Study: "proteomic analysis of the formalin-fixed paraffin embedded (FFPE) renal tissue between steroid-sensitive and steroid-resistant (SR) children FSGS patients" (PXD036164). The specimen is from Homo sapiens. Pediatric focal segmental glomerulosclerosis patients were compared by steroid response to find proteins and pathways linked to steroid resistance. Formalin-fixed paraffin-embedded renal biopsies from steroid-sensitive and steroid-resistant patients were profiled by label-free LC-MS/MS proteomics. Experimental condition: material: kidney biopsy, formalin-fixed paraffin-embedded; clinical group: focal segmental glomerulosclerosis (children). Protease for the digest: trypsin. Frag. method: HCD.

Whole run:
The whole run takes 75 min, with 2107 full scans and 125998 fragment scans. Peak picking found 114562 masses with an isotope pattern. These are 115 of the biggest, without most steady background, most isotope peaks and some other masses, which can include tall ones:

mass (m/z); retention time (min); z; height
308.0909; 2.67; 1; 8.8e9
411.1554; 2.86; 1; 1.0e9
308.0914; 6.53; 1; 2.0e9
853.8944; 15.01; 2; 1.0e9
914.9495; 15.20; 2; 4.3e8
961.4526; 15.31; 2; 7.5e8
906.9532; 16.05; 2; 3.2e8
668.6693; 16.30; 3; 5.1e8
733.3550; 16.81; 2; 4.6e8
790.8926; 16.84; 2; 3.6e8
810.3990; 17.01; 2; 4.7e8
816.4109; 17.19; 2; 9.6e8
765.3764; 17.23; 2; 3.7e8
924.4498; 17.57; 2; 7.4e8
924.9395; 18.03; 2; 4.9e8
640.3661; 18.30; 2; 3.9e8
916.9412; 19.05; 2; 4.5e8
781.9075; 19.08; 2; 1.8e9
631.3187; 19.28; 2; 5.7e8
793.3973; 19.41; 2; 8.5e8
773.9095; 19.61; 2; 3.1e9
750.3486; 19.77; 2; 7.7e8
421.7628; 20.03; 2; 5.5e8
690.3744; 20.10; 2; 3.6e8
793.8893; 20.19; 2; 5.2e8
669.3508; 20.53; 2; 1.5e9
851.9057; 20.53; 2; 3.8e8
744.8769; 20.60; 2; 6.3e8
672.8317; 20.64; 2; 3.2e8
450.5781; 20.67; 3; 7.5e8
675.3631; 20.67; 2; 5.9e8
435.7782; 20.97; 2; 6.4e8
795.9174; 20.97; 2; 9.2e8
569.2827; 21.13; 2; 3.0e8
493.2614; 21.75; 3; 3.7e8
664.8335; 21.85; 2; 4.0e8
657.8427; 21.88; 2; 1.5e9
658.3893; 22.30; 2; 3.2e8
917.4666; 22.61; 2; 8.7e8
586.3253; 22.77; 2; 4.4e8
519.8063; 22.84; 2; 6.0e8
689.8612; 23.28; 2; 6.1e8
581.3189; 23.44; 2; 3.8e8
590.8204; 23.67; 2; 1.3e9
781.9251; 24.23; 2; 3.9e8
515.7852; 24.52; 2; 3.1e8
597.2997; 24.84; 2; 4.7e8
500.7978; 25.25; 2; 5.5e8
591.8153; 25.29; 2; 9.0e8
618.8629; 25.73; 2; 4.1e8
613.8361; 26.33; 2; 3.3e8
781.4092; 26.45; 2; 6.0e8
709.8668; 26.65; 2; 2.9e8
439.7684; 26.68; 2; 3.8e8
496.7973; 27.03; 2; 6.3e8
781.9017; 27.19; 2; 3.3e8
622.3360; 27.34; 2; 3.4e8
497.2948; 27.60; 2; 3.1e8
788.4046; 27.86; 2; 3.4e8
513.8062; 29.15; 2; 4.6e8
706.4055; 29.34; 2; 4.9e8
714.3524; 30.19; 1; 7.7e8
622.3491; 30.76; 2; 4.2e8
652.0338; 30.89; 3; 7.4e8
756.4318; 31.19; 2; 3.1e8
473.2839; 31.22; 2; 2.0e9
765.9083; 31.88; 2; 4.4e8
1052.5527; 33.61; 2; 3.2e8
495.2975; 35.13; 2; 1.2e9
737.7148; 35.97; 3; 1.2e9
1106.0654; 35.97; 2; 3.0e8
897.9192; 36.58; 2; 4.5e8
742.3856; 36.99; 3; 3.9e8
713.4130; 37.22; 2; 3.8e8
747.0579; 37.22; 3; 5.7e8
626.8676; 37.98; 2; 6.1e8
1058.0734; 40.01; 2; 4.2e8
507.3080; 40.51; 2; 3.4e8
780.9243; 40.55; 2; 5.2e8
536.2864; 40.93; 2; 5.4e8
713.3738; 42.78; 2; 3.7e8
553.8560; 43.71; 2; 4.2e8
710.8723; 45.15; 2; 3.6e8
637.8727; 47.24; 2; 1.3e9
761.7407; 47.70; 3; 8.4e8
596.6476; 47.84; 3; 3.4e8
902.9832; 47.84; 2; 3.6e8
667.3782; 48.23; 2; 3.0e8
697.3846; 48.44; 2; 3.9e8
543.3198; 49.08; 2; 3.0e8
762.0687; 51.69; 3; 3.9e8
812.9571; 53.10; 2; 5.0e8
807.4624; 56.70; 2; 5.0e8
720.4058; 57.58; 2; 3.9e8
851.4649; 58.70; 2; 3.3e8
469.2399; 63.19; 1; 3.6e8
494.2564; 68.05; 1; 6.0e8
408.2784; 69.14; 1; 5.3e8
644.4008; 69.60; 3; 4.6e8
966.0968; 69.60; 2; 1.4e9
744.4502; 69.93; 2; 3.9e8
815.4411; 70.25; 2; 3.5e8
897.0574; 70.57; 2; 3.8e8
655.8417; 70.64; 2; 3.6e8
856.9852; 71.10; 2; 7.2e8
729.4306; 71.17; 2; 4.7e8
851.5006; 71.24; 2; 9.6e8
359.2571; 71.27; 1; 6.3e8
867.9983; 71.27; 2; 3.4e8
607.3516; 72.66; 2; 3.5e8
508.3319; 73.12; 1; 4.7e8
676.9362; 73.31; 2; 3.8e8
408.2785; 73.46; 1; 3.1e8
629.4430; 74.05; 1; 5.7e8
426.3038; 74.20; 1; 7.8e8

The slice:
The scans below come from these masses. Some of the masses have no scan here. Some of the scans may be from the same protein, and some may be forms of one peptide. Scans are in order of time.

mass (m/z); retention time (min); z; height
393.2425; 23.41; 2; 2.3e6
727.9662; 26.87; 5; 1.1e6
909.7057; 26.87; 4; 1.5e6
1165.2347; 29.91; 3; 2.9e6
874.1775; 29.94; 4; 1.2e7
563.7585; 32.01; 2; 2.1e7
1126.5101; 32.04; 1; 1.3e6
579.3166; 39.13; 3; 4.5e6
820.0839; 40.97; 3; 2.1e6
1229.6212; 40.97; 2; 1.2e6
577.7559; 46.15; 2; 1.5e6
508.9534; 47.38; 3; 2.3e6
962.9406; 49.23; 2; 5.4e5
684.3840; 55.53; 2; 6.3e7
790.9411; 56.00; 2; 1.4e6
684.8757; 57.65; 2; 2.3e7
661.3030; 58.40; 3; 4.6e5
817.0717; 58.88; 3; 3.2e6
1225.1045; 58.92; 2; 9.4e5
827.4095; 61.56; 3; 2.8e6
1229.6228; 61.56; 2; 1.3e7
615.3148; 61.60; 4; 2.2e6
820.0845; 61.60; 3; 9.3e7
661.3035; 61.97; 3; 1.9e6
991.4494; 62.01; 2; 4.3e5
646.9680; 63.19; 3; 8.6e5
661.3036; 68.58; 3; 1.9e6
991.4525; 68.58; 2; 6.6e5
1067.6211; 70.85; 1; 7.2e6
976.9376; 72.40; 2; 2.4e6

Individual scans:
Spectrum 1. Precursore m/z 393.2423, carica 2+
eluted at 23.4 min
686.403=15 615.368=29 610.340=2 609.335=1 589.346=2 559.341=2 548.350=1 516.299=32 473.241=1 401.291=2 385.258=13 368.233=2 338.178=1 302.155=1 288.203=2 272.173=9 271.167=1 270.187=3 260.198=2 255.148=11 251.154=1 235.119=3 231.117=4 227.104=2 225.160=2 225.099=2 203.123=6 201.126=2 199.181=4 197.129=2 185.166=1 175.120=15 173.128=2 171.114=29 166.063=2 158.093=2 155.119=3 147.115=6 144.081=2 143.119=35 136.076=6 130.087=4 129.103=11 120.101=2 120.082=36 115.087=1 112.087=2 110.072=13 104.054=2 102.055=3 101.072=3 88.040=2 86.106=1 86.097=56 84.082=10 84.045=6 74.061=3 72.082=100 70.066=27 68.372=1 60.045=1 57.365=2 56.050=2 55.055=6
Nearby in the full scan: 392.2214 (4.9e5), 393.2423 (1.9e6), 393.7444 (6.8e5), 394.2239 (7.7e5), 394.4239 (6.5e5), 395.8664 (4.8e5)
Possible peptides:
1) VAVMLPR (confident, 99%)
Source protein: Acyl-coenzyme A synthetase ACSM2B, mitochondrial (ACSM2B, Q68CK6)
Peak annotations: 175.120 (y1 +R), 272.173 (y2 +P), 385.258 (y3 +L), 516.299 (y4 +M), 615.368 (y5 +V), 686.403 (y6 +A), 171.114 (b2 +VA), 158.093 (y1-NH3), 255.148 (y2-NH3), 368.233 (y3-NH3), 143.119 (a2), 203.123 (int(VM-CO)), 231.117 (int(VM)), 302.155 (int(AVM)), 70.066 (imm(P)), 72.082 (imm(V)), 86.097 (imm(L/I)), 104.054 (imm(M)), 112.087 (imm(R-NH3))

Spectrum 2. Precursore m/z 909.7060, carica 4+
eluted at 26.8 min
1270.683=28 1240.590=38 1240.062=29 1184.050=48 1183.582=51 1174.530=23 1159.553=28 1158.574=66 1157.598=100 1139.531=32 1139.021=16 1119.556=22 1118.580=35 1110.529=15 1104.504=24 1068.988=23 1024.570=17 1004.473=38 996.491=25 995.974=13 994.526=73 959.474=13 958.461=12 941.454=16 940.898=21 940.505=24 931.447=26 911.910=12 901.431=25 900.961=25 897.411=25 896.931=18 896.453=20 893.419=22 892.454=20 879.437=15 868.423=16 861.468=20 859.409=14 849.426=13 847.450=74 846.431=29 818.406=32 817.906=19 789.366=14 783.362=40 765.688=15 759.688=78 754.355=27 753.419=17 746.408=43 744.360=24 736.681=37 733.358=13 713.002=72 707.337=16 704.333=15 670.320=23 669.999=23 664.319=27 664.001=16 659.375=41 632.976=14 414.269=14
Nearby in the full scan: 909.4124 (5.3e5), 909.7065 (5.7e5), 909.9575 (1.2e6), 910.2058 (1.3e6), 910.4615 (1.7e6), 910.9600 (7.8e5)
Possible peptides:
1) K[Methyl]LLNEASTTHHC[Carbamidomethyl]VETGSQEASAIYFTSGTSGLPK (doubtful, 20%)
2) KLLNEASTTHHC[Carbamidomethyl]VE[Methyl]TGSQEASAIYFTSGTSGLPK (doubtful, 10%)
3) KLLNE[Methyl]ASTTHHC[Carbamidomethyl]VETGSQEASAIYFTSGTSGLPK (doubtful, 5%)
The site of the modification is ambiguous.
Source protein: Acyl-coenzyme A synthetase ACSM2B, mitochondrial (ACSM2B, Q68CK6) (or a close relative), if the peptide is right
Peak annotations for the first candidate: 414.269 (y4), 659.375 (y7 +GTS), 746.408 (y8 +S), 847.450 (y9 +T), 994.526 (y10 +F), 1157.598 (y11 +Y), 1270.683 (y12 +I), 817.906 (b14^2), 868.423 (b15^2 +T), 896.931 (b16^2 +G), 1004.473 (b18^2 +SQ), 669.999 (b18^3), 1068.988 (b19^2 +E), 713.002 (b19^3), 1104.504 (b20^2 +A), 736.681 (b20^3), 765.688 (b21^3 +S), 789.366 (b22^3 +A), 753.419 (b7-NH3), 859.409 (b15-H2O^2), 931.447 (b17-H2O^2), 995.974 (b18-NH3^2), 1139.021 (b21-H2O^2), 1139.531 (b21-NH3^2), 1174.530 (b22-H2O^2), 818.406 (b14^2 M+1)

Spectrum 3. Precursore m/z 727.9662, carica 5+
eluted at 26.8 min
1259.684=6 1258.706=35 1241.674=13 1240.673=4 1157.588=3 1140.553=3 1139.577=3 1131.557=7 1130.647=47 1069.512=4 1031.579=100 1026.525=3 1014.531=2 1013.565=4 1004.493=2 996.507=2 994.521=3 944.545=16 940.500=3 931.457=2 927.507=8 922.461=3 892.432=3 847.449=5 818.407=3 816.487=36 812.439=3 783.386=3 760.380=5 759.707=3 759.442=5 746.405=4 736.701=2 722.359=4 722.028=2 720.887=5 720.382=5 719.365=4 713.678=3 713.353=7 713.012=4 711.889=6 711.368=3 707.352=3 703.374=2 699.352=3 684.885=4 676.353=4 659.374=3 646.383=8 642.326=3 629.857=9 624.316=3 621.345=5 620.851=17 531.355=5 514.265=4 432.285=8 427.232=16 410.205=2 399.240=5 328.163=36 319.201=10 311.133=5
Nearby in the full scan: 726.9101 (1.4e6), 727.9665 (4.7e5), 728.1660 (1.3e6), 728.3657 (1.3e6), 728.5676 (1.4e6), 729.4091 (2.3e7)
Possible peptides:
1) K[Methyl]LLNEASTTHHC[Carbamidomethyl]VETGSQEASAIYFTSGTSGLPK (doubtful, 20%)
2) KLLNEASTTHHC[Carbamidomethyl]VE[Methyl]TGSQEASAIYFTSGTSGLPK (doubtful, 5%)
3) KLLNE[Methyl]ASTTHHC[Carbamidomethyl]VETGSQEASAIYFTSGTSGLPK (doubtful, 5%)
The site of the modification is ambiguous.
Source protein: Acyl-coenzyme A synthetase ACSM2B, mitochondrial (ACSM2B, Q68CK6) (or a close relative), if the peptide is right
Peak annotations for the first candidate: 659.374 (y7), 746.405 (y8 +S), 847.449 (y9 +T), 994.521 (y10 +F), 1157.588 (y11 +Y), 922.461 (y18^2), 1004.493 (b18^2), 713.012 (b19^3 +E), 1131.557 (b32^3), 1139.577 (y11-H2O), 1140.553 (y11-NH3), 931.457 (b17-H2O^2), 713.353 (b19^3 M+1)

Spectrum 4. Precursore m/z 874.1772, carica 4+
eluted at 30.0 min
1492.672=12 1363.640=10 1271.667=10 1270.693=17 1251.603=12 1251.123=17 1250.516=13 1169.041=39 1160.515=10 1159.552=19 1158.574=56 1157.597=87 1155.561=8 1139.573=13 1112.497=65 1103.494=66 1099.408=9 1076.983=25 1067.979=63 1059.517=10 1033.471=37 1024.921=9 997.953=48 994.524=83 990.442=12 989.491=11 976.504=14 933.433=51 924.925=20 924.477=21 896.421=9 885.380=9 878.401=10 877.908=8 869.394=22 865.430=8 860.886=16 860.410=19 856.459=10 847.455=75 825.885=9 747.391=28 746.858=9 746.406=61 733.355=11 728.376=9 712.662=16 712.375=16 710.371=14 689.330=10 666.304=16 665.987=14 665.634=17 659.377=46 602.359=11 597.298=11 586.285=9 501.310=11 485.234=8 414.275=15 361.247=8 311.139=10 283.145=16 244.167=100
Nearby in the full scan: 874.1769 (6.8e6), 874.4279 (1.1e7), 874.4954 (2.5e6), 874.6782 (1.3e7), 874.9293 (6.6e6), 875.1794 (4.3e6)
Possible peptides:
1) LLNEASTTHHC[Carbamidomethyl]VETGSQEASAIYFTSGTSGLPK (confident, 99%)
Source protein: Acyl-coenzyme A synthetase ACSM2B, mitochondrial (ACSM2B, Q68CK6) (or a close relative)
Peak annotations: 244.167 (y2 +PK), 414.275 (y4 +GL), 501.310 (y5 +S), 602.359 (y6 +T), 659.377 (y7 +G), 746.406 (y8 +S), 847.455 (y9 +T), 994.524 (y10 +F), 1157.597 (y11 +Y), 1270.693 (y12 +I), 1363.640 (b12), 1492.672 (b13 +E), 746.858 (b13^2), 825.885 (b15^2 +TG), 869.394 (b16^2 +S), 933.433 (b17^2 +Q), 997.953 (b18^2 +E), 665.634 (b18^3), 1033.471 (b19^2 +A), 1076.983 (b20^2 +S), 1112.497 (b21^2 +A), 1169.041 (b22^2 +I), 976.504 (y10-H2O), 1139.573 (y11-H2O), 860.886 (b16-NH3^2), 924.925 (b17-NH3^2), 1067.979 (b20-H2O^2), 1103.494 (b21-H2O^2), 1160.515 (b22-NH3^2), 283.145 (int(YF-CO)), 311.139 (int(YF))

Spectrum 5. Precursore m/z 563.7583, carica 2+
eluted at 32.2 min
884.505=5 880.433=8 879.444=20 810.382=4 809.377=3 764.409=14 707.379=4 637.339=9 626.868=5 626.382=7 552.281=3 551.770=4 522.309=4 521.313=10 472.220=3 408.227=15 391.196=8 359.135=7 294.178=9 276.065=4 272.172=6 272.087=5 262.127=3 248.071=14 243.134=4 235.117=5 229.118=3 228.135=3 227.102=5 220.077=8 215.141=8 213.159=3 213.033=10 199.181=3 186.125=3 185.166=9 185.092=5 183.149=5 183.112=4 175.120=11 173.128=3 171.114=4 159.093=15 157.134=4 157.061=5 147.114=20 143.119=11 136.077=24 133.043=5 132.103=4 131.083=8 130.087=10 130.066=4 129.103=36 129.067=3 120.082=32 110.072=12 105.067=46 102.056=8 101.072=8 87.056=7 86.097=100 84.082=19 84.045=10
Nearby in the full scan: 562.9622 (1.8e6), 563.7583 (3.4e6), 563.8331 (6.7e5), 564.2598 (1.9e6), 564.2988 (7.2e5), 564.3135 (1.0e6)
Possible peptides:
1) SC[Carbamidomethyl]DGWLNFK (confident, 99%)
Source protein: Acyl-coenzyme A synthetase ACSM2B, mitochondrial (ACSM2B, Q68CK6) (or a close relative)
Peak annotations: 147.114 (y1 +K), 294.178 (y2 +F), 408.227 (y3 +N), 521.313 (y4 +L), 707.379 (y5 +W), 764.409 (y6 +G), 879.444 (y7 +D), 248.071 (b2 +SC[Carbamidomethyl]), 129.103 (y1-H2O), 130.087 (y1-NH3), 391.196 (y3-NH3), 220.077 (a2), 228.135 (int(LN)), 276.065 (int(C[Carbamidomethyl]D)), 359.135 (int(DGW)), 472.220 (int(DGWL)), 84.082 (imm(K-NH3)), 86.097 (imm(L/I)), 87.056 (imm(N)), 120.082 (imm(F)), 133.043 (imm(C(cam))), 159.093 (imm(W))

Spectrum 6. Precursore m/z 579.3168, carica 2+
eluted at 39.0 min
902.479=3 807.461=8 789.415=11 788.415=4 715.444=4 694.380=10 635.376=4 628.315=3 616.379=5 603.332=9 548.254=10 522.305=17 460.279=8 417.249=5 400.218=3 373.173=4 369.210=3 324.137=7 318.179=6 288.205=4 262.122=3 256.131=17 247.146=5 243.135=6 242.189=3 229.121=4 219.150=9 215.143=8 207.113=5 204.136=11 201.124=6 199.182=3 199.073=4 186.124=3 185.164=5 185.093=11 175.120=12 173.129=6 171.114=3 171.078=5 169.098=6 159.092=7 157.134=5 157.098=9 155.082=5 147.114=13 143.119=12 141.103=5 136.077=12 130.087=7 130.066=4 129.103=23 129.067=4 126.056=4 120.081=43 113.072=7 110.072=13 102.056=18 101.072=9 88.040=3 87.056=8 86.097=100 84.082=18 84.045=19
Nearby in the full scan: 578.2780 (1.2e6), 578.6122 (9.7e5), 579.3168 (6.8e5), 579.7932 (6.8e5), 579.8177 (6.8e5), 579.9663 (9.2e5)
Possible peptides:
1) SPALWWVNGK (confident, 99%)
Source protein: Acyl-coenzyme A synthetase ACSM2B, mitochondrial (ACSM2B, Q68CK6) (or a close relative)
Peak annotations: 147.114 (y1 +K), 204.136 (y2 +G), 318.179 (y3 +N), 417.249 (y4 +V), 603.332 (y5 +W), 789.415 (y6 +W), 185.093 (b2 +SP), 256.131 (b3 +A), 129.103 (y1-H2O), 130.087 (y1-NH3), 186.124 (y2-H2O), 400.218 (y4-NH3), 157.098 (a2), 84.082 (imm(K-NH3)), 86.097 (imm(L/I)), 87.056 (imm(N)), 159.092 (imm(W))

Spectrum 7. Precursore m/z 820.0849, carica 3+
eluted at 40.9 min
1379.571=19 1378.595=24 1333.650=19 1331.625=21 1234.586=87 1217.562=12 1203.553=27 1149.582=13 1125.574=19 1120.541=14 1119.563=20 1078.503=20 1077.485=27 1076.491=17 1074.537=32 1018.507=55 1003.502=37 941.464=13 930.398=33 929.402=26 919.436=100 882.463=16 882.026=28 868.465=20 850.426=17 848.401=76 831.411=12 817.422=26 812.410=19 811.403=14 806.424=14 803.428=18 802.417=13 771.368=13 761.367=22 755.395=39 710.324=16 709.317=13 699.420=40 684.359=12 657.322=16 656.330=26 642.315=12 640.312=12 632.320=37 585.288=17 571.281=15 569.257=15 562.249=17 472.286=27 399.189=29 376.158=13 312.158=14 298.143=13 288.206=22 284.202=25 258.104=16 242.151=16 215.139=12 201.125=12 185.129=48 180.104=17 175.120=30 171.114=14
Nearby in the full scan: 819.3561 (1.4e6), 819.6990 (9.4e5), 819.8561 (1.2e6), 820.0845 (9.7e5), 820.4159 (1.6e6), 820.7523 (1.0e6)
Possible peptides:
1) AIVAGDEVIQEVDTVASEC[Carbamidomethyl]PSLR (confident, 99%)
Source protein: Acyl-coenzyme A synthetase ACSM2B, mitochondrial (ACSM2B, Q68CK6) (or a close relative)
Peak annotations: 175.120 (y1 +R), 288.206 (y2 +L), 472.286 (y4 +PS), 632.320 (y5 +C[Carbamidomethyl]), 761.367 (y6 +E), 848.401 (y7 +S), 919.436 (y8 +A), 1018.507 (y9 +V), 1119.563 (y10 +T), 1234.586 (y11 +D), 1333.650 (y12 +V), 185.129 (b2 +AI), 284.202 (b3 +V), 656.330 (b7), 755.395 (b8 +V), 868.465 (b9 +I), 1125.574 (b11 +QE), 1217.562 (y11-NH3), 171.114 (int(VA)), 201.125 (int(TV)), 242.151 (int(IQ))

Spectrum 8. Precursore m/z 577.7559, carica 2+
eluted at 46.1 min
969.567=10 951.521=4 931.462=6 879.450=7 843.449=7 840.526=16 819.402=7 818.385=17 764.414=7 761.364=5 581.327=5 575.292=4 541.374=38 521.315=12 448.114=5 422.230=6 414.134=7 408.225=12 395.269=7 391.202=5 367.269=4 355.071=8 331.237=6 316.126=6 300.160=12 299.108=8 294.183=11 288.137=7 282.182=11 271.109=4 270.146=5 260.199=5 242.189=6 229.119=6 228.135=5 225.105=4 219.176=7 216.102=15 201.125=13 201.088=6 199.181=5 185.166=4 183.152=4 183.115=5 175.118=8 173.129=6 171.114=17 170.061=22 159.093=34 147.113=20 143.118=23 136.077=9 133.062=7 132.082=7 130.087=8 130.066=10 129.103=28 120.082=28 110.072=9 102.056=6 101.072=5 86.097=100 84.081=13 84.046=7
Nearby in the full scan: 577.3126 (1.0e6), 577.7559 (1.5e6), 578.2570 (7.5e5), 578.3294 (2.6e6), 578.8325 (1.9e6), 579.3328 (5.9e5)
Compared with scan 5, this peptide measures about 28.00 Da heavier. Shared peaks include scan 5's y1, y2, y3, y4, y6 and y7.
Possible peptides:
1) [Formyl]-SC[Carbamidomethyl]DGWLNFK (leaning, 75%)
Source protein: Acyl-coenzyme A synthetase ACSM2B, mitochondrial (ACSM2B, Q68CK6) (or a close relative), if the peptide is right
Peak annotations: 147.113 (y1 +K), 294.183 (y2 +F), 408.225 (y3 +N), 521.315 (y4 +L), 764.414 (y6 +GW), 879.450 (y7 +D), 448.114 (b4), 129.103 (y1-H2O), 130.087 (y1-NH3), 391.202 (y3-NH3), 84.081 (imm(K-NH3)), 86.097 (imm(L/I)), 120.082 (imm(F)), 159.093 (imm(W))

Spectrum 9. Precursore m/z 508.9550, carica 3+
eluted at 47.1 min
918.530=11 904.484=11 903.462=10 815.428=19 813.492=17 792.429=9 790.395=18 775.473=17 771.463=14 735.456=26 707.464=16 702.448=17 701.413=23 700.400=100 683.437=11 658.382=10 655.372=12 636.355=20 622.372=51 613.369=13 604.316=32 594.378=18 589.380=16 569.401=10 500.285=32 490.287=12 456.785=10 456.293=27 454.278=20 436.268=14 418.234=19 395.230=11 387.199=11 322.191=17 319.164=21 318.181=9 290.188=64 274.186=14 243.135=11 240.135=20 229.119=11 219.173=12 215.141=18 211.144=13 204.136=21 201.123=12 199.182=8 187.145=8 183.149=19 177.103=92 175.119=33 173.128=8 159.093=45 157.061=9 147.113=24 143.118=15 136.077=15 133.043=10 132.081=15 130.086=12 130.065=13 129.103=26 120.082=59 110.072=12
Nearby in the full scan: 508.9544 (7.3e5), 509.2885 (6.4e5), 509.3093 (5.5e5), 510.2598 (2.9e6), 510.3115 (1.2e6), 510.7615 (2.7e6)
Possible peptides:
1) RLPSPALWWVN[Deamidated]GK (confident, 98%)
Source protein: Acyl-coenzyme A synthetase ACSM2B, mitochondrial (ACSM2B, Q68CK6) (or a close relative)
Peak annotations: 147.113 (y1 +K), 204.136 (y2 +G), 319.164 (y3 +N[Deamidated]), 418.234 (y4 +V), 604.316 (y5 +W), 790.395 (y6 +W), 454.278 (b4), 622.372 (b6 +PA), 735.456 (b7 +L), 129.103 (y1-H2O), 130.086 (y1-NH3), 175.119 (b3-H2O^2), 436.268 (b4-H2O), 594.378 (a6), 707.464 (a7), 395.230 (int(LPSP)), 159.093 (imm(W))

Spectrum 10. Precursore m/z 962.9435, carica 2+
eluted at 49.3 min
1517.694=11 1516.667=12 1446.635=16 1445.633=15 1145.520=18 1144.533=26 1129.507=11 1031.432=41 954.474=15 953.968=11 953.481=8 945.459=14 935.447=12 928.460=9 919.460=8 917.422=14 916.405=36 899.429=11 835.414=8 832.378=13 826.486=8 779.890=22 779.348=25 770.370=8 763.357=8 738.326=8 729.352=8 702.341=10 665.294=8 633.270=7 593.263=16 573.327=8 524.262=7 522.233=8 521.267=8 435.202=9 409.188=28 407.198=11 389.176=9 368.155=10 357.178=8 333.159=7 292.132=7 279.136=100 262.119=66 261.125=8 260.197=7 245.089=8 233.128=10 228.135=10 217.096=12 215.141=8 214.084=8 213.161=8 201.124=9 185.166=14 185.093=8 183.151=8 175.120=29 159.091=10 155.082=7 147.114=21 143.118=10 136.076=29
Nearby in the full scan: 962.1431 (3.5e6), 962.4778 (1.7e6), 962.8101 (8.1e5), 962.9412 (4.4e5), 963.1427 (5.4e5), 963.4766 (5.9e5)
Possible peptides:
1) FNFASDVLDHWADMEK (confident, 99%)
Source protein: Acyl-coenzyme A synthetase ACSM2B, mitochondrial (ACSM2B, Q68CK6) (or a close relative)
Peak annotations: 147.114 (y1 +K), 407.198 (y3 +ME), 522.233 (y4 +D), 593.263 (y5 +A), 779.348 (y6 +W), 916.405 (y7 +H), 1031.432 (y8 +D), 1144.533 (y9 +L), 1445.633 (y12 +SDV), 1516.667 (y13 +A), 832.378 (y14^2 +F), 262.119 (b2 +FN), 409.188 (b3 +F), 245.089 (b2-NH3), 763.357 (b7-H2O), 1129.507 (b10-NH3), 333.159 (int(NFA)), 159.091 (imm(W)), 1446.635 (y12 M+1)

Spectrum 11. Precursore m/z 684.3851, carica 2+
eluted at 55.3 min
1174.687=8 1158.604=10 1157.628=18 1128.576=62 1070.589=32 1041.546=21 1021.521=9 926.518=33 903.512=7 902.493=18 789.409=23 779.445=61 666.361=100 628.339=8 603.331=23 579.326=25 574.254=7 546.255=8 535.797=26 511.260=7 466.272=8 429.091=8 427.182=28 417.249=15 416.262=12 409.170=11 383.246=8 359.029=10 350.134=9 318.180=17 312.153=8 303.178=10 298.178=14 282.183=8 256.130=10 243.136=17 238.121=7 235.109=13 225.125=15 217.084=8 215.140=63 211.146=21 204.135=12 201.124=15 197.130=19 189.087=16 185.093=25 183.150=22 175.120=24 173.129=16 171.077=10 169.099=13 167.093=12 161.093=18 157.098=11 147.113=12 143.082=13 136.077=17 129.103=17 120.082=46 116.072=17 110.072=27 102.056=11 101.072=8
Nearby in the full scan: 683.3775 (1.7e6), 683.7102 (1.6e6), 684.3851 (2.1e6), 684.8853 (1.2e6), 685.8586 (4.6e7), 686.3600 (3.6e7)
Against scan 6, this peptide measures about 210.14 Da heavier. The peaks in common include that scan's y1, y2, y3, y4, y5 and y6. Shifted by that mass: that scan's b3 to 466.272 (b5 here).
Possible peptides:
1) LPSPALWWVNGK (confident, 99%)
Source protein: Acyl-coenzyme A synthetase ACSM2B, mitochondrial (ACSM2B, Q68CK6) (or a close relative)
Peak annotations: 147.113 (y1 +K), 204.135 (y2 +G), 318.180 (y3 +N), 417.249 (y4 +V), 603.331 (y5 +W), 789.409 (y6 +W), 902.493 (y7 +L), 1070.589 (y9 +PA), 535.797 (y9^2), 1157.628 (y10 +S), 211.146 (b2 +LP), 298.178 (b3 +S), 466.272 (b5 +PA), 129.103 (y1-H2O), 183.150 (a2), 238.121 (int(SPA-H2O)), 256.130 (int(SPA)), 282.183 (int(PAL))

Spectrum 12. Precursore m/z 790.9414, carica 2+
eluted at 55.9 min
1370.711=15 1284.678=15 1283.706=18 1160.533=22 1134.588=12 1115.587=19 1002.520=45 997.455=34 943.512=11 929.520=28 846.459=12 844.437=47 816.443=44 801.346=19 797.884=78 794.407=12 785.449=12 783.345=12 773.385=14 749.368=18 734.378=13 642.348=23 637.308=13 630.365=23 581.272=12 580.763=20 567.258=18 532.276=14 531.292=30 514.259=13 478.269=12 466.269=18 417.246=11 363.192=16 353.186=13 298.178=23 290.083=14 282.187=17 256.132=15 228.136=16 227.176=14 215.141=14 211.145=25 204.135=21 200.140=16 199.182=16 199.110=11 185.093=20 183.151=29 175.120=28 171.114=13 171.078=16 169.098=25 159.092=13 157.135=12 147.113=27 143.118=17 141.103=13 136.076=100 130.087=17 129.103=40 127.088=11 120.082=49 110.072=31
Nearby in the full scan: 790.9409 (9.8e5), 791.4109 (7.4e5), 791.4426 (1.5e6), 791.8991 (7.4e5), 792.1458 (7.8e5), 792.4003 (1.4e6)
Against scan 11, the neutral mass is about 213.11 Da heavier. The peaks in common include scan 11's b2, b3, b5, y1 and y2. Shifted by that mass: that scan's y3 to 531.292 (y5 here), y4 to 630.365 (y6 here), y5 to 816.443 (y7 here), y6 to 1002.520 (y8 here), y7 to 1115.587 (y9 here).
Possible peptides:
1) LPSPALWWVNGK[Formyl]GK (fairly confident, 85%)
Source protein: Acyl-coenzyme A synthetase ACSM2B, mitochondrial (ACSM2B, Q68CK6) (or a close relative)
Peak annotations: 147.113 (y1 +K), 204.135 (y2 +G), 417.246 (y4 +GK[Formyl]), 531.292 (y5 +N), 630.365 (y6 +V), 816.443 (y7 +W), 1002.520 (y8 +W), 1115.587 (y9 +L), 1283.706 (y11 +PA), 642.348 (y11^2), 1370.711 (y12 +S), 211.145 (b2 +LP), 298.178 (b3 +S), 466.269 (b5 +PA), 129.103 (y1-H2O), 130.087 (y1-NH3), 514.259 (y5-NH3), 183.151 (a2), 256.132 (int(SPA)), 353.186 (int(PSPA)), 159.092 (imm(W))

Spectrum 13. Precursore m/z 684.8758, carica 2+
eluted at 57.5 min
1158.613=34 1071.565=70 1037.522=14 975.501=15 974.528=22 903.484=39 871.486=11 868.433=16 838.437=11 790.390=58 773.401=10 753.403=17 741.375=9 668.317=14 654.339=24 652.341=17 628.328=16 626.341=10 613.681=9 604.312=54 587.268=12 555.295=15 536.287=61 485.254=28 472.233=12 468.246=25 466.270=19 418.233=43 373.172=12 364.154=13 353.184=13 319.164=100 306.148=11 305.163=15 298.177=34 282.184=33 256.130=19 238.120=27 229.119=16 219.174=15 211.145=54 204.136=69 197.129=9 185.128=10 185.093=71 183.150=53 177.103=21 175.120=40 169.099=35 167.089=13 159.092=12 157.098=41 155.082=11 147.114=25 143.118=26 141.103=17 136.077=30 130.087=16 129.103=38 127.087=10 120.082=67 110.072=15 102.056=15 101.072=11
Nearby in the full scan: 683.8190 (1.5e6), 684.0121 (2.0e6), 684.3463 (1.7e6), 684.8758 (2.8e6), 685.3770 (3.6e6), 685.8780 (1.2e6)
Against scan 11, this peptide measures about 0.98 Da heavier. Recurring here: scan 11's b2, b3, b5, y1 and y2. Moved by the same mass: scan 11's y3 to 319.164, y4 to 418.233, y5 to 604.312, y6 to 790.390, y7 to 903.484.
Possible peptides:
1) LPSPALWWVN[Deamidated]GK (confident, 99%)
Source protein: Acyl-coenzyme A synthetase ACSM2B, mitochondrial (ACSM2B, Q68CK6) (or a close relative)
Peak annotations: 147.114 (y1 +K), 204.136 (y2 +G), 319.164 (y3 +N[Deamidated]), 418.233 (y4 +V), 604.312 (y5 +W), 790.390 (y6 +W), 903.484 (y7 +L), 974.528 (y8 +A), 1071.565 (y9 +P), 536.287 (y9^2), 1158.613 (y10 +S), 628.328 (y11^2 +P), 211.145 (b2 +LP), 298.177 (b3 +S), 466.270 (b5 +PA), 129.103 (y1-H2O), 130.087 (y1-NH3), 183.150 (a2), 141.103 (int(PA-CO)), 157.098 (int(PS-CO)), 169.099 (int(PA)), 185.093 (int(PS)), 185.128 (int(AL)), 238.120 (int(SPA-H2O)), 256.130 (int(SPA)), 282.184 (int(PAL)), 353.184 (int(PSPA)), 587.268 (int(WWVN[Deamidated])), 654.339 (int(PALWW)), 159.092 (imm(W))

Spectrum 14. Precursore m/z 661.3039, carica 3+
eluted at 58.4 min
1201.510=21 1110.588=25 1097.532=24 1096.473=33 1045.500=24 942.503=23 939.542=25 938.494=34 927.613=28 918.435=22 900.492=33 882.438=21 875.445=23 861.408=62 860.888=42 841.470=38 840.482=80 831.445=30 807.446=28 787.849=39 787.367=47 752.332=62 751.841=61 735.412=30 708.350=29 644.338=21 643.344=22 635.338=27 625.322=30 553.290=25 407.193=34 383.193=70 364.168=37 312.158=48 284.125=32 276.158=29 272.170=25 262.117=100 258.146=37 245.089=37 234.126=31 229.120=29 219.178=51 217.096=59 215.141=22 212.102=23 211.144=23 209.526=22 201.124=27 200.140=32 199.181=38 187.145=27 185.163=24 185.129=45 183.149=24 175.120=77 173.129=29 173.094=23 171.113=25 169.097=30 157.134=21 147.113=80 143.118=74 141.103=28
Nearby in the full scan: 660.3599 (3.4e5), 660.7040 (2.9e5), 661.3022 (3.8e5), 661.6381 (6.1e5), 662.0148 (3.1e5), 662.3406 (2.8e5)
Possible peptides:
1) FNFASDVLDH[Carbamidomethyl]WADMEK (doubtful, 30%)
Source protein: Acyl-coenzyme A synthetase ACSM2B, mitochondrial (ACSM2B, Q68CK6) (or a close relative), if the peptide is right
Peak annotations: 147.113 (y1 +K), 276.158 (y2 +E), 407.193 (y3 +M), 1201.510 (y9), 751.841 (y12^2 +SDV), 787.367 (y13^2 +A), 860.888 (y14^2 +F), 262.117 (b2 +FN), 258.146 (y2-H2O), 245.089 (b2-NH3), 234.126 (a2)

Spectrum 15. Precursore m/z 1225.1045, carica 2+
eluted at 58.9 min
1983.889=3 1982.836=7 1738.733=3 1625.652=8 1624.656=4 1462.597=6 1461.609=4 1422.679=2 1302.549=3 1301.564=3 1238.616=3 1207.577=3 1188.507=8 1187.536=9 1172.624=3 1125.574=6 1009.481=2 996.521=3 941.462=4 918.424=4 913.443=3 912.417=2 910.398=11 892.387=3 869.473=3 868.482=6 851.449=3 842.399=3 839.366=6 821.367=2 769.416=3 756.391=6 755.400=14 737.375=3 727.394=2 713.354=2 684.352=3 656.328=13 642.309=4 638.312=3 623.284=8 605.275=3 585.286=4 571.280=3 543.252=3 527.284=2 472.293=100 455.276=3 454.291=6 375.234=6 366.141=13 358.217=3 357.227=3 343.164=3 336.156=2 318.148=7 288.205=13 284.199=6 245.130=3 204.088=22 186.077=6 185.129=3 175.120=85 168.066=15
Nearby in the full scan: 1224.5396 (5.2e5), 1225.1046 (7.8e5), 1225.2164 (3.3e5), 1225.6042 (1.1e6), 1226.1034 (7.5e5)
Compared with scan 7, the neutral mass is about 9.04 Da lighter. The peaks in common include scan 7's b3, b7, b8, b9, b11, y1, y2 and y4. Shifted by that mass: that scan's y5 to 623.284, y7 to 839.366, y8 to 910.398.
Possible peptides:
1) AIVAGDEVIQEVDTVASEC[Trioxidation]PSLR (fairly confident, 90%)
Source protein: Acyl-coenzyme A synthetase ACSM2B, mitochondrial (ACSM2B, Q68CK6) (or a close relative)
Peak annotations: 175.120 (y1 +R), 288.205 (y2 +L), 375.234 (y3 +S), 472.293 (y4 +P), 623.284 (y5 +C[Trioxidation]), 839.366 (y7 +SE), 910.398 (y8 +A), 185.129 (b2 +AI), 284.199 (b3 +V), 527.284 (b6 +AGD), 656.328 (b7 +E), 755.400 (b8 +V), 868.482 (b9 +I), 1125.574 (b11 +QE), 357.227 (y3-H2O), 605.275 (y5-H2O), 892.387 (y8-H2O), 638.312 (b7-H2O), 343.164 (int(VAGD))

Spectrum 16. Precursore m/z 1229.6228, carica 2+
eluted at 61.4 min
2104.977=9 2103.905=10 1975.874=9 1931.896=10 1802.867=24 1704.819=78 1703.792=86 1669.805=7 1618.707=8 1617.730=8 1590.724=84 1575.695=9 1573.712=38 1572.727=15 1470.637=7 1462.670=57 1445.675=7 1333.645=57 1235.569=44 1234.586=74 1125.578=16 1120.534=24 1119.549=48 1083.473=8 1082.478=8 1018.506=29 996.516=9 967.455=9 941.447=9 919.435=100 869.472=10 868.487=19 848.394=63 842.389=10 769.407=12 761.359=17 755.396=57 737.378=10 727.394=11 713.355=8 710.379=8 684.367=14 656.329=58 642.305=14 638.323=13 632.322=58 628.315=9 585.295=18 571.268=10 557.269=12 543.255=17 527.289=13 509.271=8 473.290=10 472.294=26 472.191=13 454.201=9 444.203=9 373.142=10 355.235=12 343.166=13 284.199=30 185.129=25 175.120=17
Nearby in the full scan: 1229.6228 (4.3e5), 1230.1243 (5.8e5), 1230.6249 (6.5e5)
The same neutral mass as scan 7, at another charge, but 20 min later. Shared peaks include that scan's y5, y6, y7, y8, y9, y10, y11 and y12.
Possible peptides:
1) AIVAGDEVIQEVDTVASEC[Carbamidomethyl]PSLR (confident, 99%)
Source protein: Acyl-coenzyme A synthetase ACSM2B, mitochondrial (ACSM2B, Q68CK6) (or a close relative)
Peak annotations: 175.120 (y1 +R), 472.294 (y4 +PSL), 632.322 (y5 +C[Carbamidomethyl]), 761.359 (y6 +E), 848.394 (y7 +S), 919.435 (y8 +A), 1018.506 (y9 +V), 1119.549 (y10 +T), 1234.586 (y11 +D), 1333.645 (y12 +V), 1462.670 (y13 +E), 1590.724 (y14 +Q), 185.129 (b2 +AI), 284.199 (b3 +V), 355.235 (b4 +A), 527.289 (b6 +GD), 656.329 (b7 +E), 755.396 (b8 +V), 868.487 (b9 +I), 1125.578 (b11 +QE), 1445.675 (y13-NH3), 1572.727 (y14-H2O), 1573.712 (y14-NH3), 509.271 (b6-H2O), 638.323 (b7-H2O), 737.378 (b8-H2O), 343.166 (int(VAGD))

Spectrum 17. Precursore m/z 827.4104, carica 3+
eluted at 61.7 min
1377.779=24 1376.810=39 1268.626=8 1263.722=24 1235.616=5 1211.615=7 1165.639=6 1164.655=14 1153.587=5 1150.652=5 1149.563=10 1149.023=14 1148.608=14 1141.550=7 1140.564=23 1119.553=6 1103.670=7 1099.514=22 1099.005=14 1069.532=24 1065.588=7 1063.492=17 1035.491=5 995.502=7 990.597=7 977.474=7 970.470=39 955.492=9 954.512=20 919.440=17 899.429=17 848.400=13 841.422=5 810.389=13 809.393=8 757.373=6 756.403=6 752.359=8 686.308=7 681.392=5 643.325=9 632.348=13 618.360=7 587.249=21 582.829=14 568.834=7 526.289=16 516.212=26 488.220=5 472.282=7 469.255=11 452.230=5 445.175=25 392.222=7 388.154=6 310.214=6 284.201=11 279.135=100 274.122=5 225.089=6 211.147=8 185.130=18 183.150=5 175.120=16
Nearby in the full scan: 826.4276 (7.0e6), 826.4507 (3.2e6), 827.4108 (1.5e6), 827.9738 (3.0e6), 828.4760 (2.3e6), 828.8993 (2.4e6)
Possible peptides:
1) AIVAGDEVIQEVDTVASEC[Carbamidomethyl]PSLR and a sodium ion in place of a proton (+21.982 Da), position not fixed by the fragments (tentative, 40%)
Source protein: Acyl-coenzyme A synthetase ACSM2B, mitochondrial (ACSM2B, Q68CK6) (or a close relative), if the peptide is right
Peak annotations: 175.120 (y1 +R), 472.282 (y4 +PSL), 848.400 (y7 +SEC[Carbamidomethyl]), 919.440 (y8 +A), 1119.553 (y10 +TV), 977.474 (y17^2), 1063.492 (y19^2 +GD), 1099.005 (y20^2 +A), 185.130 (b2 +AI), 284.201 (b3 +V), 1099.514 (y20^2 M+1)

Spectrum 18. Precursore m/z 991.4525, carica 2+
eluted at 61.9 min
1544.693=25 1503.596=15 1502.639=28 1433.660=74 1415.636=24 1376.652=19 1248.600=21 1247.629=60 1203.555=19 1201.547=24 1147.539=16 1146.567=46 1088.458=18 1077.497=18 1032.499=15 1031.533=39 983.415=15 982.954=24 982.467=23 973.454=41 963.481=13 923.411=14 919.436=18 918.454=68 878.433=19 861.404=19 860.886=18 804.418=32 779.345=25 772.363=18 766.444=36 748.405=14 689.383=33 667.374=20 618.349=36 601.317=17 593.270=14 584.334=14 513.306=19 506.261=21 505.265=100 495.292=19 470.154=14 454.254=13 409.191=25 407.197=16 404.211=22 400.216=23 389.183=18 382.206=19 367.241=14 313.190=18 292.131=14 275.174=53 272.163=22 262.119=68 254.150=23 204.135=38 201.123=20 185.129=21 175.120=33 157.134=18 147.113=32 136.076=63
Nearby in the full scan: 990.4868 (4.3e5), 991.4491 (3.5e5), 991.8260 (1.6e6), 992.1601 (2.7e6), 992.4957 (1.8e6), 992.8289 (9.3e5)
Relative to scan 10, this peptide measures about 57.02 Da heavier. The peaks in common include scan 10's b2, b3, y1, y3, y5 and y6. Moved by the same mass, divided by the ion's charge: that scan's y8 to 1088.458, y9 to 1201.547, y12 to 1502.639, y14^2 to 860.886.
Possible peptides:
1) FNFASDVLDH[Carbamidomethyl]WADMEK (leaning, 70%)
2) FNFASDVLD[Carbamidomethyl]HWADMEK (doubtful, 5%)
The site of the modification is ambiguous.
Source protein: Acyl-coenzyme A synthetase ACSM2B, mitochondrial (ACSM2B, Q68CK6) (or a close relative), if the peptide is right
Peak annotations for the first candidate: 147.113 (y1 +K), 407.197 (y3 +ME), 593.270 (y5 +AD), 779.345 (y6 +W), 1088.458 (y8 +DH[Carbamidomethyl]), 1201.547 (y9 +L), 1415.636 (y11 +DV), 1502.639 (y12 +S), 860.886 (y14^2 +FA), 262.119 (b2 +FN), 409.191 (b3 +F), 1203.555 (b10), 389.183 (y3-H2O), 982.954 (parent-NH3^2)

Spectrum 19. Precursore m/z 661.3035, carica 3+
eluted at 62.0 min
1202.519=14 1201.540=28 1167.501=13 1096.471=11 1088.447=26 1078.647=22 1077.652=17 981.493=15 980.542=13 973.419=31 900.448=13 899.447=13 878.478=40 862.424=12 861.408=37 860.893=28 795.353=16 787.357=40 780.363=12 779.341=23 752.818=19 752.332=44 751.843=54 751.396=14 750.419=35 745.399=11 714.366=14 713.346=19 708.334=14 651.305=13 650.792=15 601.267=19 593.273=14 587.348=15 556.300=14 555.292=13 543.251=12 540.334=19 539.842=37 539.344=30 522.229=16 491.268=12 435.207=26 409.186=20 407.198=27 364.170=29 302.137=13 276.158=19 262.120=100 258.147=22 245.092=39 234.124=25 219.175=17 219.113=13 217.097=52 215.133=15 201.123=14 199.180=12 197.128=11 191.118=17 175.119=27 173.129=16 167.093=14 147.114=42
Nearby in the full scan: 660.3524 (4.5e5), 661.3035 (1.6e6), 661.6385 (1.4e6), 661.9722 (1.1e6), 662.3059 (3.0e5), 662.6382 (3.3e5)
Against scan 10, the neutral mass is about 57.02 Da heavier. The peaks in common include scan 10's b2, b3, y1, y3, y4 and y6. Moved by the same mass, divided by the ion's charge: that scan's y7 to 973.419, y8 to 1088.447, y9 to 1201.540, y14^2 to 860.893.
Possible peptides:
1) FNFASDVLDH[Carbamidomethyl]WADMEK (leaning, 75%)
Source protein: Acyl-coenzyme A synthetase ACSM2B, mitochondrial (ACSM2B, Q68CK6) (or a close relative), if the peptide is right
Peak annotations: 147.114 (y1 +K), 276.158 (y2 +E), 407.198 (y3 +M), 522.229 (y4 +D), 779.341 (y6 +WA), 973.419 (y7 +H[Carbamidomethyl]), 1088.447 (y8 +D), 1201.540 (y9 +L), 601.267 (y9^2), 650.792 (y10^2 +V), 751.843 (y12^2 +SD), 787.357 (y13^2 +A), 860.893 (y14^2 +F), 262.120 (b2 +FN), 409.186 (b3 +F), 258.147 (y2-H2O), 245.092 (b2-NH3), 593.273 (b10-H2O^2), 234.124 (a2), 191.118 (int(FA-CO)), 219.113 (int(FA)), 302.137 (int(SDV))

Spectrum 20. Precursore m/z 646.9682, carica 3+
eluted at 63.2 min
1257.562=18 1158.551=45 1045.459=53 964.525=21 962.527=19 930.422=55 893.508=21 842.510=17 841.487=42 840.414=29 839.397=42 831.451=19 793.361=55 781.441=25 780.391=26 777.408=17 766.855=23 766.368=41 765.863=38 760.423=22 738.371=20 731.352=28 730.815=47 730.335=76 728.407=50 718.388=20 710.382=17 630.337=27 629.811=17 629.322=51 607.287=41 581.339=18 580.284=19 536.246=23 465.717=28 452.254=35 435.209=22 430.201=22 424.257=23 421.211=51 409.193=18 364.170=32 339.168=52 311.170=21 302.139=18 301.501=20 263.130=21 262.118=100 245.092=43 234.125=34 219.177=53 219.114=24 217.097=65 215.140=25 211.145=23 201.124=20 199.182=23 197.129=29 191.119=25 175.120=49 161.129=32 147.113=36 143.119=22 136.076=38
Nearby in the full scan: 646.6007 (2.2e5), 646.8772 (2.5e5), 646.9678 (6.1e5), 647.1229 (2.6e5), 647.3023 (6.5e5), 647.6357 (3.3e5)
Relative to scan 10, the neutral mass is about 14.01 Da heavier. The peaks in common include that scan's b2 and b3. Shifted by that mass: scan 10's y1 to 161.129, y3 to 421.211, y4 to 536.246, y5 to 607.287, y6 to 793.361.
Possible peptides:
1) FNFASDVLDHWADMEK[Methyl] (tentative, 55%)
2) FNFASDVLDHWADME[Methyl]K (doubtful, 30%)
The site of the modification is ambiguous.
Source protein: Acyl-coenzyme A synthetase ACSM2B, mitochondrial (ACSM2B, Q68CK6) (or a close relative)
Peak annotations for the first candidate: 161.129 (y1 +K[Methyl]), 421.211 (y3 +ME), 536.246 (y4 +D), 607.287 (y5 +A), 793.361 (y6 +W), 930.422 (y7 +H), 465.717 (y7^2), 1045.459 (y8 +D), 1158.551 (y9 +L), 730.335 (y12^2 +SDV), 765.863 (y13^2 +A), 839.397 (y14^2 +F), 262.118 (b2 +FN), 409.193 (b3 +F), 143.119 (y1-H2O), 245.092 (b2-NH3), 234.125 (a2), 302.139 (int(SDV)), 766.368 (y13^2 M+1)

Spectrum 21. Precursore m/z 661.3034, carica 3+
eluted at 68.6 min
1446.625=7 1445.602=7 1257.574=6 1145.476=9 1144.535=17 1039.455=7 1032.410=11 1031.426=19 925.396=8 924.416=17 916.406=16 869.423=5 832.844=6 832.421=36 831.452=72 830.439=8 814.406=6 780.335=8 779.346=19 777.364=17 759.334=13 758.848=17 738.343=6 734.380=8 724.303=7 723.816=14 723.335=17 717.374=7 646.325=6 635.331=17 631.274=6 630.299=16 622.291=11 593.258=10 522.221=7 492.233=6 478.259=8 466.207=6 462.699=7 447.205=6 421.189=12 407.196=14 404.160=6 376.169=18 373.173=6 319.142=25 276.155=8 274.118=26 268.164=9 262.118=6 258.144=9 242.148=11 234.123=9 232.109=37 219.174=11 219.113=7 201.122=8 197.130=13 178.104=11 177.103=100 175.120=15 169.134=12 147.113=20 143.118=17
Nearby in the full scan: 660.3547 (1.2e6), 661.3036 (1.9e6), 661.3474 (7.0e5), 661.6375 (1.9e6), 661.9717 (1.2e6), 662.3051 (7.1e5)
Relative to scan 10, the neutral mass is about 57.02 Da heavier. The peaks in common include scan 10's y1, y3, y4, y5, y6, y7 and y8. Moved by the same mass: scan 10's b2 to 319.142, b3 to 466.207.
Possible peptides:
1) [Carbamidomethyl]-FNFASDVLDHWADMEK (leaning, 70%)
Source protein: Acyl-coenzyme A synthetase ACSM2B, mitochondrial (ACSM2B, Q68CK6) (or a close relative), if the peptide is right
Peak annotations: 147.113 (y1 +K), 276.155 (y2 +E), 407.196 (y3 +M), 522.221 (y4 +D), 593.258 (y5 +A), 779.346 (y6 +W), 916.406 (y7 +H), 1031.426 (y8 +D), 622.291 (y10^2 +VL), 723.335 (y12^2 +SD), 758.848 (y13^2 +A), 319.142 (b2 +[Carbamidomethyl]-FN), 466.207 (b3 +F), 258.144 (y2-H2O), 177.103 (a1), 373.173 (int(ASDV)), 178.104 (a1 M+1)

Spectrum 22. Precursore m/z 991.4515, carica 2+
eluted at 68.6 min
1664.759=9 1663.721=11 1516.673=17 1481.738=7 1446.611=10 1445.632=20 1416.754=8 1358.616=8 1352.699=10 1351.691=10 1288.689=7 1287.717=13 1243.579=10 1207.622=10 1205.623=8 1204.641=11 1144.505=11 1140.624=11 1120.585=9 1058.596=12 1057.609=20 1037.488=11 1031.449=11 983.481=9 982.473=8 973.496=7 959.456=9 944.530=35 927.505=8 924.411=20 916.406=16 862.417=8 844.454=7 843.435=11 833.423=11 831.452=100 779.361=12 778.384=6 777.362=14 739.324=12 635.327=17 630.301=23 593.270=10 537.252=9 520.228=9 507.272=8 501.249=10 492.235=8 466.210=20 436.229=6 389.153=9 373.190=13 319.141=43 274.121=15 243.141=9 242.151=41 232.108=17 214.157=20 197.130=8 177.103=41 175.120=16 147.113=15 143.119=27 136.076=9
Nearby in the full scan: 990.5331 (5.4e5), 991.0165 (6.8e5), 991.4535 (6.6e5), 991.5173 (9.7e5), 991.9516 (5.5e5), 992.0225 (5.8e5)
Compared with scan 10, this peptide measures about 57.02 Da heavier. Recurring here: that scan's y1, y5, y7, y12 and y13. Shifted by that mass: that scan's b2 to 319.141, b3 to 466.210.
Possible peptides:
1) [Carbamidomethyl]-FNFASDVLDHWADMEK (leaning, 70%)
Source protein: Acyl-coenzyme A synthetase ACSM2B, mitochondrial (ACSM2B, Q68CK6) (or a close relative), if the peptide is right
Peak annotations: 147.113 (y1 +K), 593.270 (y5), 916.406 (y7 +HW), 1144.505 (y9 +LD), 1243.579 (y10 +V), 1358.616 (y11 +D), 1445.632 (y12 +S), 1516.673 (y13 +A), 1663.721 (y14 +F), 319.141 (b2 +[Carbamidomethyl]-FN), 466.210 (b3 +F), 537.252 (b4 +A), 520.228 (b4-NH3), 177.103 (a1)

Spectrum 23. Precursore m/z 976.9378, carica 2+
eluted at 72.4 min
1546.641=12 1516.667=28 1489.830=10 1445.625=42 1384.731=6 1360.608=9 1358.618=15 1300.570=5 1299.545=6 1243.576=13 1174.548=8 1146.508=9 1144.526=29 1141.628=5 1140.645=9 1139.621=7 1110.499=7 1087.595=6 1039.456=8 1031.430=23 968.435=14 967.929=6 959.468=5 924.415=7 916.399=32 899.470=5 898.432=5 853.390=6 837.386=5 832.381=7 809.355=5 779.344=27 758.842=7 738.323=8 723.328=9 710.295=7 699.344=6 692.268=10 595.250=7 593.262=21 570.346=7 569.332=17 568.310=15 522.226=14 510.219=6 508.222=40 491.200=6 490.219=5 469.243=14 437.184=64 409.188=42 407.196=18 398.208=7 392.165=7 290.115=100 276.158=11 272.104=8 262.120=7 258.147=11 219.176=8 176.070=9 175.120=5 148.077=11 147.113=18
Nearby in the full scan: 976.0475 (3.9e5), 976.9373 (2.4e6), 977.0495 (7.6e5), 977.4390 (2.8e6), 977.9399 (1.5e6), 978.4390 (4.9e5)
Relative to scan 10, the neutral mass is about 27.99 Da heavier. The peaks in common include scan 10's y5, y6, y7, y8, y9, y12, y13 and y14^2. Moved by the same mass: scan 10's b2 to 290.115, b3 to 437.184.
Possible peptides:
1) [Formyl]-FNFASDVLDHWADMEK (fairly confident, 85%)
Source protein: Acyl-coenzyme A synthetase ACSM2B, mitochondrial (ACSM2B, Q68CK6) (or a close relative)
Peak annotations: 147.113 (y1 +K), 276.158 (y2 +E), 407.196 (y3 +M), 522.226 (y4 +D), 593.262 (y5 +A), 779.344 (y6 +W), 916.399 (y7 +H), 1031.430 (y8 +D), 1144.526 (y9 +L), 1243.576 (y10 +V), 1358.618 (y11 +D), 1445.625 (y12 +S), 723.328 (y12^2), 1516.667 (y13 +A), 758.842 (y13^2), 832.381 (y14^2 +F), 176.070 (b1 +[Formyl]-F), 290.115 (b2 +N), 437.184 (b3 +F), 508.222 (b4 +A), 595.250 (b5 +S), 809.355 (b7 +DV), 1360.608 (b11), 1546.641 (b13 +AD), 258.147 (y2-H2O), 272.104 (b2-H2O), 491.200 (b4-NH3), 692.268 (b6-H2O), 148.077 (a1), 262.120 (a2), 409.188 (a3), 967.929 (parent-H2O^2), 968.435 (parent-H2O^2 M+1)

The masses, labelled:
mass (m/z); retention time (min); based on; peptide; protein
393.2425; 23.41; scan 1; VAVMLPR; ACSM2B
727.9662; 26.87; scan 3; K[Methyl]LLNEASTTHHC[Carbamidomethyl]VETGSQEASAIYFTSGTSGLPK (only a guess); ACSM2B (or a close relative), if the peptide is right
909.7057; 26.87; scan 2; K[Methyl]LLNEASTTHHC[Carbamidomethyl]VETGSQEASAIYFTSGTSGLPK (only a guess); ACSM2B (or a close relative), if the peptide is right
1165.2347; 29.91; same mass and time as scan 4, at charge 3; LLNEASTTHHC[Carbamidomethyl]VETGSQEASAIYFTSGTSGLPK; ACSM2B (or a close relative)
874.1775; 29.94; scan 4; LLNEASTTHHC[Carbamidomethyl]VETGSQEASAIYFTSGTSGLPK; ACSM2B (or a close relative)
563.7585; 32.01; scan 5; SC[Carbamidomethyl]DGWLNFK; ACSM2B (or a close relative)
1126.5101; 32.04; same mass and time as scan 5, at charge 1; SC[Carbamidomethyl]DGWLNFK; ACSM2B (or a close relative)
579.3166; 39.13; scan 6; SPALWWVNGK; ACSM2B (or a close relative)
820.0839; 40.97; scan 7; AIVAGDEVIQEVDTVASEC[Carbamidomethyl]PSLR; ACSM2B (or a close relative)
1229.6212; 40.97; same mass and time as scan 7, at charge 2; AIVAGDEVIQEVDTVASEC[Carbamidomethyl]PSLR; ACSM2B (or a close relative)
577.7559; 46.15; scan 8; [Formyl]-SC[Carbamidomethyl]DGWLNFK (uncertain); ACSM2B (or a close relative), if the peptide is right
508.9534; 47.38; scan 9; RLPSPALWWVN[Deamidated]GK; ACSM2B (or a close relative)
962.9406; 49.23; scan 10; FNFASDVLDHWADMEK; ACSM2B (or a close relative)
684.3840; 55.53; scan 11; LPSPALWWVNGK; ACSM2B (or a close relative)
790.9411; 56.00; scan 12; LPSPALWWVNGK[Formyl]GK; ACSM2B (or a close relative)
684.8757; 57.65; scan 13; LPSPALWWVN[Deamidated]GK; ACSM2B (or a close relative)
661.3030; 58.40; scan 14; FNFASDVLDH[Carbamidomethyl]WADMEK (only a guess); ACSM2B (or a close relative), if the peptide is right
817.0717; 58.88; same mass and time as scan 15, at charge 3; AIVAGDEVIQEVDTVASEC[Trioxidation]PSLR; ACSM2B (or a close relative)
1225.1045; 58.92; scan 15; AIVAGDEVIQEVDTVASEC[Trioxidation]PSLR; ACSM2B (or a close relative)
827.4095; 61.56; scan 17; AIVAGDEVIQEVDTVASEC[Carbamidomethyl]PSLR with a sodium ion in place of a proton (+21.982 Da); the site is not settled (only a guess); ACSM2B (or a close relative), if the peptide is right
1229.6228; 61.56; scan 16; AIVAGDEVIQEVDTVASEC[Carbamidomethyl]PSLR; ACSM2B (or a close relative)
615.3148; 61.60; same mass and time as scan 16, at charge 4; AIVAGDEVIQEVDTVASEC[Carbamidomethyl]PSLR; ACSM2B (or a close relative)
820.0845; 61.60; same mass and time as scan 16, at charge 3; AIVAGDEVIQEVDTVASEC[Carbamidomethyl]PSLR; ACSM2B (or a close relative)
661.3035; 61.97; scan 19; FNFASDVLDH[Carbamidomethyl]WADMEK (uncertain); ACSM2B (or a close relative), if the peptide is right
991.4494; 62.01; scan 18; FNFASDVLDH[Carbamidomethyl]WADMEK (uncertain); ACSM2B (or a close relative), if the peptide is right
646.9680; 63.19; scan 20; FNFASDVLDHWADMEK[Methyl] (site uncertain); ACSM2B (or a close relative)
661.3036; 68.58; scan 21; [Carbamidomethyl]-FNFASDVLDHWADMEK (uncertain); ACSM2B (or a close relative), if the peptide is right
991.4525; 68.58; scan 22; [Carbamidomethyl]-FNFASDVLDHWADMEK (uncertain); ACSM2B (or a close relative), if the peptide is right
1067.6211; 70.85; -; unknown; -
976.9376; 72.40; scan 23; [Formyl]-FNFASDVLDHWADMEK; ACSM2B (or a close relative)

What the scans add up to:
- Scans 1, 4, 5, 6, 7, 9, 10, 11, 12, 13, 15, 16, 20 and 23: 9 peptides of Acyl-coenzyme A synthetase ACSM2B, mitochondrial (ACSM2B, Q68CK6). These scans cover residues 44-59, 63-77, 109-115, 156-178, 187-195 and 197-229 of its 577 residues. 8 of the peptides could also come from a close relative. Scans 2, 3, 8, 14, 17, 18, 19, 21 and 22 may belong here too.